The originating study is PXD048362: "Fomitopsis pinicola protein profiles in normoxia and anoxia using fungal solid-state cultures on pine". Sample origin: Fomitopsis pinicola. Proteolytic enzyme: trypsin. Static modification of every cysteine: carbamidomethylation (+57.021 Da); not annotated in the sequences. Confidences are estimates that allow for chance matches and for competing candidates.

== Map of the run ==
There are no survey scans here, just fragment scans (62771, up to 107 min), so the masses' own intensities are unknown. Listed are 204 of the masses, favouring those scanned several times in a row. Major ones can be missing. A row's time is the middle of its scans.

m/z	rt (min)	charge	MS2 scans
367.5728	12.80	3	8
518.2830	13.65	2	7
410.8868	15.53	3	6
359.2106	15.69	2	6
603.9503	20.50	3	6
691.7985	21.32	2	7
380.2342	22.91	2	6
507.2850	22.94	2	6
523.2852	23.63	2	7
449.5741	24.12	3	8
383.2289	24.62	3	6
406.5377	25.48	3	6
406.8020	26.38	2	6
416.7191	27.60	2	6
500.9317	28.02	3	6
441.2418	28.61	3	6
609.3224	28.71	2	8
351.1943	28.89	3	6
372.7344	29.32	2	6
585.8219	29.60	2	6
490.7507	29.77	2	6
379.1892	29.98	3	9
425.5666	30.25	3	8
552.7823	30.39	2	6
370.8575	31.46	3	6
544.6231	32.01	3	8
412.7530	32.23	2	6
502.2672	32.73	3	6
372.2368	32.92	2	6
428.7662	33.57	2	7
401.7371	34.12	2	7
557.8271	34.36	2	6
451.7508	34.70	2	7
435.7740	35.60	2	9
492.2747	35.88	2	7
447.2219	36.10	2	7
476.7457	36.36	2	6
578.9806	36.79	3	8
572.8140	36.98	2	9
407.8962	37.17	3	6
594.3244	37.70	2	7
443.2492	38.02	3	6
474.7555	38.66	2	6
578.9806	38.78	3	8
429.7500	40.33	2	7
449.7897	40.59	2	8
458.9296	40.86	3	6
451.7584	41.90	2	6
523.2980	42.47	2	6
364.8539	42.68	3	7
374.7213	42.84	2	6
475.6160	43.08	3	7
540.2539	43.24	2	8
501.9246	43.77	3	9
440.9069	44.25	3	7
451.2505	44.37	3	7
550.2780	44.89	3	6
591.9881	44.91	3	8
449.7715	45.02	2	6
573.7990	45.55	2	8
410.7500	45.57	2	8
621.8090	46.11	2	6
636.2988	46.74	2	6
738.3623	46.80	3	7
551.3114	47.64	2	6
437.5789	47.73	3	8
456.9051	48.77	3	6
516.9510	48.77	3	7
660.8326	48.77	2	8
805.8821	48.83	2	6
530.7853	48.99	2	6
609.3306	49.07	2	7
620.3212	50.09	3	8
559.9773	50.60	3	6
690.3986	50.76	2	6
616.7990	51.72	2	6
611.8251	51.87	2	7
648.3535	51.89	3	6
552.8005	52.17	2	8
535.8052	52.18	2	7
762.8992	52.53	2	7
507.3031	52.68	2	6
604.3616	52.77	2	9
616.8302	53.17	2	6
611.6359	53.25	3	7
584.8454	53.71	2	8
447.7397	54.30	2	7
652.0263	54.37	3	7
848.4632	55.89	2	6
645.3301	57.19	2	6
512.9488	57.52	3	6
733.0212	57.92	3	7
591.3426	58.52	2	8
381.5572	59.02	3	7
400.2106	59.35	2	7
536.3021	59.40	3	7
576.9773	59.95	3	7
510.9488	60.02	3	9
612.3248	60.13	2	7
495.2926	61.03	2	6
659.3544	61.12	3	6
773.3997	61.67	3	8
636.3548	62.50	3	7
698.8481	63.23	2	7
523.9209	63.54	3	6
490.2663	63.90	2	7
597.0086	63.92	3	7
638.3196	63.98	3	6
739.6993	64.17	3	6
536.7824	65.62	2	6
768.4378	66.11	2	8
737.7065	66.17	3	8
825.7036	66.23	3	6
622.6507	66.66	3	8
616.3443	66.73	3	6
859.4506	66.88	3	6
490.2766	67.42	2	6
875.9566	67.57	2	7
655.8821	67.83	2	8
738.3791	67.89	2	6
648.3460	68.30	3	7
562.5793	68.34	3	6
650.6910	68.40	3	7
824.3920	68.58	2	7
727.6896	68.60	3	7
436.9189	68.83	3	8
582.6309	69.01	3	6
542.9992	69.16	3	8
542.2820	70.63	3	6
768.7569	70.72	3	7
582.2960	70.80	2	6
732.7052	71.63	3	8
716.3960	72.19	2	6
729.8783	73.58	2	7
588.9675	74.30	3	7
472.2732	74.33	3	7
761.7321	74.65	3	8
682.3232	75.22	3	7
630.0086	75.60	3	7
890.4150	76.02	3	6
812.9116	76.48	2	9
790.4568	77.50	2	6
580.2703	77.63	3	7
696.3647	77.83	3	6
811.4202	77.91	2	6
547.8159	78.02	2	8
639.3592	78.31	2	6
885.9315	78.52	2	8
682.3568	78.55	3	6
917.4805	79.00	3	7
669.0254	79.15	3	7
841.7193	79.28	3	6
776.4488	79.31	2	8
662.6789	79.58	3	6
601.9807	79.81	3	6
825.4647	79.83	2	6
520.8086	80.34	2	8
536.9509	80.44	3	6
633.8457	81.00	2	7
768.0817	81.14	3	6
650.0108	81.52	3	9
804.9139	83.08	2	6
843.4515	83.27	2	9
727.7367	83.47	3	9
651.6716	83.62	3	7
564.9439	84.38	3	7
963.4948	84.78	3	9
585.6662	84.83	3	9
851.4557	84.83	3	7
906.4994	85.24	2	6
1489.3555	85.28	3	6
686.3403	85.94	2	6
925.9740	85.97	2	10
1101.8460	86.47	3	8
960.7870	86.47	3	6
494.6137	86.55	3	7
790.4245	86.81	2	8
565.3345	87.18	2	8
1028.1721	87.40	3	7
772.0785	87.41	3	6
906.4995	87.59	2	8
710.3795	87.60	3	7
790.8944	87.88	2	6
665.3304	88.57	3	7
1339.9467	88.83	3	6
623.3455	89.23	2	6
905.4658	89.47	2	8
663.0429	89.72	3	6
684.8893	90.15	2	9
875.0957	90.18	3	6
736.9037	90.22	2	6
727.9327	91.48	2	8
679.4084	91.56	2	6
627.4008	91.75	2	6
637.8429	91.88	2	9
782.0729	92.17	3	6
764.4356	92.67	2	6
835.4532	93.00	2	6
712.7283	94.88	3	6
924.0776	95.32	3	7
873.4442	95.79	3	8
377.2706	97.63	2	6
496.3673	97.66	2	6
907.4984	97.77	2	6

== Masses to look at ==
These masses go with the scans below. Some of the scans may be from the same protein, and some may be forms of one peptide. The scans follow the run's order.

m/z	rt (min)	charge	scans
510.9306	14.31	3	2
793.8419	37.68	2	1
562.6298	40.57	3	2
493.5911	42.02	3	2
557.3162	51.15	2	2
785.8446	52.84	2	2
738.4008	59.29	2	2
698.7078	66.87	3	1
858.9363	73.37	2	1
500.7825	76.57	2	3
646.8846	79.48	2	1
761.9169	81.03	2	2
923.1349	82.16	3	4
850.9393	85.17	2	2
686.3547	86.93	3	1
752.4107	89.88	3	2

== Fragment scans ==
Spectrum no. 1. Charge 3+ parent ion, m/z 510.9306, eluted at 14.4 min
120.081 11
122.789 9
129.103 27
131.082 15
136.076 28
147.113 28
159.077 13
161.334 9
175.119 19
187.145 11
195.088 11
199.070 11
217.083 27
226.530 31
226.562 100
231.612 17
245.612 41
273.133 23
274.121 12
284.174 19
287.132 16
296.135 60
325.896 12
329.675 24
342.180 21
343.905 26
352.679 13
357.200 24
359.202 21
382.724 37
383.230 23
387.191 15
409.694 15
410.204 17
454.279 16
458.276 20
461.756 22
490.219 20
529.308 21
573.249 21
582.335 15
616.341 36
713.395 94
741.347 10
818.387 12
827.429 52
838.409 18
Peaks accounted for: y1 = 175.12 | y3 = 359.20 | y4 = 458.28 | y5 = 529.31 | y6 = 616.34 | y7 = 713.40 | y7(2+) = 357.20 | y8 = 827.43 | b2 = 195.09 | b3 = 296.14 | b5 = 490.22 | b5(2+) = 245.61 | b7(2+) = 352.68 | b8 = 818.39 | b8(2+) = 409.69 | y3-17 = 342.18 | y9-18(2+) = 461.76 | b6-18 = 573.25 | b6-18(2+) = 287.13 | int(GT-28) = 131.08 | int(GT) = 159.08
Peptide: HGTGHTINPSAVPSR
Probability correct: 99%

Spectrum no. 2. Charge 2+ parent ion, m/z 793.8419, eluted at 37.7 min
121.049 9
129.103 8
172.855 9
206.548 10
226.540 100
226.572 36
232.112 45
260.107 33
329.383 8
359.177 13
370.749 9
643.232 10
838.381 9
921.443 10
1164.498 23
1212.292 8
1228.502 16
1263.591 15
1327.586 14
Peaks accounted for: y8 = 921.44 | y10 = 1228.50 | y11 = 1327.59 | b2 = 260.11 | b3 = 359.18 | a2 = 232.11
Peptide: CVVCM(ox)EGPQFSTR
Probability correct: 90%

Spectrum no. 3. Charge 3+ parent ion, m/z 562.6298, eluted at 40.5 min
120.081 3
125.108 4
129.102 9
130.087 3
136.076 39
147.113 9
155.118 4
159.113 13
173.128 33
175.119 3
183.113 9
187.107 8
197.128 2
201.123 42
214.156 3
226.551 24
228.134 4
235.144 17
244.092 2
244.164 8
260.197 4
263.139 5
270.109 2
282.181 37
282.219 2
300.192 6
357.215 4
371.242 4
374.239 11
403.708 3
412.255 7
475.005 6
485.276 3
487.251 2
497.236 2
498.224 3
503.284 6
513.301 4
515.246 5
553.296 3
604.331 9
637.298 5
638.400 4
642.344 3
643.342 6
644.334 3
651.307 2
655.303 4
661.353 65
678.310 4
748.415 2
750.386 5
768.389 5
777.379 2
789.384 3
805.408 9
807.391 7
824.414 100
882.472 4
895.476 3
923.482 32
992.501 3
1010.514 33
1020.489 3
Peaks accounted for: y1 = 147.11 | y2 = 244.16 | y4 = 412.26 | y5 = 513.30 | y6 = 642.34 | y7 = 805.41 | b2 = 201.12 | b6 = 655.30 | b7 = 768.39 | y1-18 = 129.10 | y1-17 = 130.09 | b2-18 = 183.11 | b6-18 = 637.30 | a2 = 173.13 | Y immonium = 136.08
Peptide: SLEHSTILYETPAPK
Probability correct: 99%
Likely interfering peptide: LSVYGTENLK/2 at m/z 562.30, with y2 = 260.20 | b3 = 300.19 | y3 = 374.24 | y4 = 503.28 | y5 = 604.33 | y6 = 661.35 | y7 = 824.41 | y8 = 923.48 | y9 = 1010.51

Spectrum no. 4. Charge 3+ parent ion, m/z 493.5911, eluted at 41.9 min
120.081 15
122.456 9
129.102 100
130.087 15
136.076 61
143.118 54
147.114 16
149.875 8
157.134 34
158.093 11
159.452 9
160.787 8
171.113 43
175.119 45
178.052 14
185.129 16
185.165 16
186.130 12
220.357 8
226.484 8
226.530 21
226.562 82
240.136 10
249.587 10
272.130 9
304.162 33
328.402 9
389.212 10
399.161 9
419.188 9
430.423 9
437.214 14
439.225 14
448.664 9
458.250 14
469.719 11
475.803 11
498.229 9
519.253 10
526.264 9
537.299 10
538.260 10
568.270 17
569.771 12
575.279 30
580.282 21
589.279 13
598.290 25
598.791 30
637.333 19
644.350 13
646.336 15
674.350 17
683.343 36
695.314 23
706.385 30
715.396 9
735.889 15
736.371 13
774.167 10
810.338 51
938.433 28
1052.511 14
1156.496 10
Peaks accounted for: y1 = 175.12 | y4 = 580.28 | y5 = 695.31 | y6 = 810.34 | y7 = 938.43 | y7(2+) = 469.72 | y8(2+) = 526.26 | y10(2+) = 598.29 | y12(2+) = 683.34 | b2 = 171.11 | y1-17 = 158.09 | y10-18(2+) = 589.28 | a2 = 143.12 | Y immonium = 136.08 | y10(2+)+i = 598.79
Peptide: LGLGSLKDDYQNR
Probability correct: 99%

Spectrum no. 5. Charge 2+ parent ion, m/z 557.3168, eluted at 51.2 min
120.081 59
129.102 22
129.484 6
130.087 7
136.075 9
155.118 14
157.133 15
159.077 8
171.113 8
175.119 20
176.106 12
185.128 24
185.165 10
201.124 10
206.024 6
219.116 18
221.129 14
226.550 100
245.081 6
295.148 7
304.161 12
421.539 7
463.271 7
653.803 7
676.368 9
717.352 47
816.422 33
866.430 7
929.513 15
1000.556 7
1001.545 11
Peaks accounted for: y1 = 175.12 | y2 = 304.16 | y6 = 717.35 | y7 = 816.42 | y8 = 929.51 | b2 = 185.13 | a2 = 157.13
Peptide: IAIVGLQDER
Probability correct: 99%

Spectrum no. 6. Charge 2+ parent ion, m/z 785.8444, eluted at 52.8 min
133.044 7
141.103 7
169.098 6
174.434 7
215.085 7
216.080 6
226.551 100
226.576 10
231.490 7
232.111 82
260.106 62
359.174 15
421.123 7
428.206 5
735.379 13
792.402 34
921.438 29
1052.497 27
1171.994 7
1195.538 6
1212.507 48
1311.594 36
Compared with scan 2, this peptide measures about 16.00 Da lighter. Shared peaks include scan 2's b2, b3 and y8. Moved by the same mass: scan 2's y10 to 1212.51, y11 to 1311.59.
Peaks accounted for: y6 = 735.38 | y7 = 792.40 | y8 = 921.44 | y9 = 1052.50 | y10 = 1212.51 | y11 = 1311.59 | b2 = 260.11 | b3 = 359.17 | a1 = 133.04 | a2 = 232.11 | int(CME) = 421.12
Peptide: CVVCMEGPQFSTR
Probability correct: 99%

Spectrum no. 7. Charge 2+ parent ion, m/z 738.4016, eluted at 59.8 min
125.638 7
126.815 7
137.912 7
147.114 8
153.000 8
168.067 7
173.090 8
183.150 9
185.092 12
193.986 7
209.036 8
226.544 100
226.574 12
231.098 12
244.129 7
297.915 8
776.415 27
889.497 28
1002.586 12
Peaks accounted for: y1 = 147.11 | y8 = 776.42 | y9 = 889.50 | y10 = 1002.59 | b3 = 244.13
Peptide: AATTELLATTGDALK
Probability correct: 90%

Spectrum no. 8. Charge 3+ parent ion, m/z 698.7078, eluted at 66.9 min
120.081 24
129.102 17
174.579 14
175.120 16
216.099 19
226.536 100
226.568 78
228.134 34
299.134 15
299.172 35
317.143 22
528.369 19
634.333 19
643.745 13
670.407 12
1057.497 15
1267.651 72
Peaks accounted for: y11 = 1267.65 | y11(2+) = 634.33 | b3 = 228.13 | b4 = 299.17 | y1-18 = 129.10 | int(TNT-18) = 299.13 | int(TNT) = 317.14
Peptide: GGIAITNTVPLTSIDHDEIK
Probability correct: 60%

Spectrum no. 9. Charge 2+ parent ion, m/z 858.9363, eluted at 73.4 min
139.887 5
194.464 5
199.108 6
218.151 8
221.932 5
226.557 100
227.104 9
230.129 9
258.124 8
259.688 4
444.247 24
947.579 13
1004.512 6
Peaks accounted for: y2 = 218.15 | y4 = 444.25 | y9 = 1004.51 | b2 = 258.12 | a2 = 230.13
Peptide: AWGADVINM(ox)SVLPEAK
Probability correct: 90%

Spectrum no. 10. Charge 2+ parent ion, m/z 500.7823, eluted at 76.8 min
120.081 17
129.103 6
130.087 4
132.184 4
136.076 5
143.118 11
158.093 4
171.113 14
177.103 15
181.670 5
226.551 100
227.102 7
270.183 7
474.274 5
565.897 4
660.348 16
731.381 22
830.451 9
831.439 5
Peaks accounted for: y4 = 474.27 | y5 = 660.35 | y6 = 731.38 | y7 = 830.45 | b2 = 171.11 | b3 = 270.18 | y1-17 = 158.09 | a2 = 143.12
Peptide: GLVAWLEGR
Probability correct: 99%

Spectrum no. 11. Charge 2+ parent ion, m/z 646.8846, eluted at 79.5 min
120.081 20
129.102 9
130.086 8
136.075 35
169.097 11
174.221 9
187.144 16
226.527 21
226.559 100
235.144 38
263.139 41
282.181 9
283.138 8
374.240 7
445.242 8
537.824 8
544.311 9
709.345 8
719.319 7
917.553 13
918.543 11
Peaks accounted for: y3 = 374.24 | y8 = 917.55 | b2 = 263.14 | b5 = 544.31 | y1-18 = 129.10 | y1-17 = 130.09 | a2 = 235.14 | int(IPA) = 282.18 | int(YIPA) = 445.24 | Y immonium = 136.08
Peptide: VYIPAIYVLNK
Probability correct: 90%

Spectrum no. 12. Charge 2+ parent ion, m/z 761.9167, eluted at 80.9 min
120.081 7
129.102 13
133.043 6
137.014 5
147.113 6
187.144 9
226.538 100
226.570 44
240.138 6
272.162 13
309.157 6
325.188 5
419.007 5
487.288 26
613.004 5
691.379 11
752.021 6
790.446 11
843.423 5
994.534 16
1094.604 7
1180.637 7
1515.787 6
Peaks accounted for: y1 = 147.11 | y5 = 487.29 | y7 = 691.38 | y8 = 790.45 | y10 = 994.53 | y12 = 1180.64 | b3 = 272.16 | y1-18 = 129.10 | b4-18 = 325.19 | F immonium = 120.08
Peptide: TGIASVGFVGFPSVGK
Probability correct: 90%

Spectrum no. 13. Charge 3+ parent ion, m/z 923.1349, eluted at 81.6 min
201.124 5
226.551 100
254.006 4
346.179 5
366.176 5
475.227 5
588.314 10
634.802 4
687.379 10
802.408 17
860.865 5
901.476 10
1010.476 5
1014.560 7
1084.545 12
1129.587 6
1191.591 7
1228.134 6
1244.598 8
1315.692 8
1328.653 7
Peaks accounted for: y4 = 475.23 | y5 = 588.31 | y6 = 687.38 | y7 = 802.41 | y8 = 901.48 | y9 = 1014.56 | y10 = 1129.59 | y20(2+) = 1084.55 | y22(2+) = 1191.59 | b2 = 201.12
Peptide: LSNADVAIREPNATADDLVDVIEGNR
Probability correct: 90%

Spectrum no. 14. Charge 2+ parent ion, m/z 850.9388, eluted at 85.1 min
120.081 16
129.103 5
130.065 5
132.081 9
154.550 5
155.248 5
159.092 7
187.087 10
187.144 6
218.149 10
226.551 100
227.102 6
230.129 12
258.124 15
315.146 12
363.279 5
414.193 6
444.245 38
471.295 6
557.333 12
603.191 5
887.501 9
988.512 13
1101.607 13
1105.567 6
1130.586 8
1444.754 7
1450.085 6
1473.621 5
Relative to scan 9, this peptide measures about 15.99 Da lighter. Shared peaks include scan 9's b2, y2 and y4. Moved by the same mass: scan 9's y9 to 988.51.
Peaks accounted for: y2 = 218.15 | y4 = 444.25 | y5 = 557.33 | y9 = 988.51 | y10 = 1101.61 | b2 = 258.12 | b3 = 315.15 | y1-18 = 129.10 | a2 = 230.13 | W immonium = 159.09
Peptide: AWGADVINMSVLPEAK
Probability correct: 90%

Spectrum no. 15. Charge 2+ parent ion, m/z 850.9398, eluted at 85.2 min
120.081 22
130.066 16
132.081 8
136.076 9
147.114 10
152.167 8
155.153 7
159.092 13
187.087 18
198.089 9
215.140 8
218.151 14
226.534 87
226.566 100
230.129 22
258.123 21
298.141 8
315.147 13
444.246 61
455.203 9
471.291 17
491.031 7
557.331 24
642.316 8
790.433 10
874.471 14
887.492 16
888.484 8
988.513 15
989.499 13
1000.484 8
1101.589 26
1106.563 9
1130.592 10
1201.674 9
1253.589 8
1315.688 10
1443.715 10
The same precursor as scan 14 and at about the same time. Recurring here: scan 14's b2, b3, y2, y4, y5, y9 and y10.
Peaks accounted for: y1 = 147.11 | y2 = 218.15 | y4 = 444.25 | y5 = 557.33 | y8 = 874.47 | y9 = 988.51 | y10 = 1101.59 | y12 = 1315.69 | b2 = 258.12 | b3 = 315.15 | a2 = 230.13 | int(PEA) = 298.14 | W immonium = 159.09
Peptide: AWGADVINMSVLPEAK
Probability correct: 99%

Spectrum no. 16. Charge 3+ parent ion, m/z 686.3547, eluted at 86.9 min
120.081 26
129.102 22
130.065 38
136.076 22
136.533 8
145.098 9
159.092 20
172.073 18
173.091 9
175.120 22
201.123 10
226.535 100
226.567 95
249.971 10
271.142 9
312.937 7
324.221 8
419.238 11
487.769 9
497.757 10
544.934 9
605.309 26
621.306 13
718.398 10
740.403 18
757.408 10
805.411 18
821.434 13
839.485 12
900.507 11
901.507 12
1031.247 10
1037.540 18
Peaks accounted for: no ion series assigned
Peptide: no peptide assigned

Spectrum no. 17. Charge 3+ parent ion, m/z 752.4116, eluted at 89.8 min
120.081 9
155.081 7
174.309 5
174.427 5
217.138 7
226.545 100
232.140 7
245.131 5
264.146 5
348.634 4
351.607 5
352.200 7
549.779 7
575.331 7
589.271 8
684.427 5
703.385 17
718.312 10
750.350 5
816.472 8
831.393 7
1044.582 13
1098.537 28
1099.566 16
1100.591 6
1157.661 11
Peaks accounted for: y2 = 232.14 | y6 = 589.27 | y7 = 718.31 | y8 = 831.39 | y11 = 1098.54 | y11(2+) = 549.78 | b6 = 575.33 | b7 = 703.39 | b7(2+) = 352.20 | b8 = 816.47 | b10 = 1044.58 | b11 = 1157.66 | int(PG) = 155.08
Peptide: VHGAPIQILDLPGIIEGANDGR
Probability correct: 90%

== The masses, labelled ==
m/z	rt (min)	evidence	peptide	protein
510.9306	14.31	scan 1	HGTGHTINPSAVPSR	S-methyl-5'-thioadenosine phosphorylase (S8E3Q6)
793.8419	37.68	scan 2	CVVCM(ox)EGPQFSTR	S-methyl-5'-thioadenosine phosphorylase (S8E3Q6)
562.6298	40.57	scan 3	SLEHSTILYETPAPK	WD40 repeat-like protein (S8EL72)
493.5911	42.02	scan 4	LGLGSLKDDYQNR	WD40 repeat-like protein (S8EL72)
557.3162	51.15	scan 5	IAIVGLQDER	WD40 repeat-like protein (S8EL72)
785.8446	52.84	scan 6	CVVCMEGPQFSTR	S-methyl-5'-thioadenosine phosphorylase (S8E3Q6)
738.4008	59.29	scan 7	AATTELLATTGDALK	WD40 repeat-like protein (S8EL72)
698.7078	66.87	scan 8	GGIAITNTVPLTSIDHDEIK (uncertain)	Developmentally regulated GTP binding protein 1 (S8FNB8), if the peptide is right
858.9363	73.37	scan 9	AWGADVINM(ox)SVLPEAK	S-methyl-5'-thioadenosine phosphorylase (S8E3Q6)
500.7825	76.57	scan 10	GLVAWLEGR	S-methyl-5'-thioadenosine phosphorylase (S8E3Q6)
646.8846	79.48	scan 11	VYIPAIYVLNK	Developmentally regulated GTP binding protein 1 (S8FNB8)
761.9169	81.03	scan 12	TGIASVGFVGFPSVGK	Developmentally regulated GTP binding protein 1 (S8FNB8)
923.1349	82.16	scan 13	LSNADVAIREPNATADDLVDVIEGNR	Developmentally regulated GTP binding protein 1 (S8FNB8)
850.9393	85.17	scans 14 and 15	AWGADVINMSVLPEAK	S-methyl-5'-thioadenosine phosphorylase (S8E3Q6)
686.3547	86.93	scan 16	unassigned	-
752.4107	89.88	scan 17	VHGAPIQILDLPGIIEGANDGR	Developmentally regulated GTP binding protein 1 (S8FNB8)

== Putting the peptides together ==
- Scans 1, 2, 6, 9, 10, 14 and 15: 4 peptides of S-methyl-5'-thioadenosine phosphorylase (FOMPIDRAFT_1163698, S8E3Q6, Fomitopsis schrenkii). These scans cover residues 60-74, 143-151, 174-186 and 194-209 of its 321 residues.
- Scans 3, 4, 5 and 7: 4 peptides of WD40 repeat-like protein (FOMPIDRAFT_1021700, S8EL72, Fomitopsis schrenkii). These scans cover residues 38-60, 104-118 and 238-252 of its 426 residues.
- Scans 11, 12, 13 and 17: 4 peptides of Developmentally regulated GTP binding protein 1 (FOMPIDRAFT_89436, S8FNB8, Fomitopsis schrenkii). These scans cover residues 61-76, 107-128 and 213-249 of its 368 residues. Scan 8 may belong here too.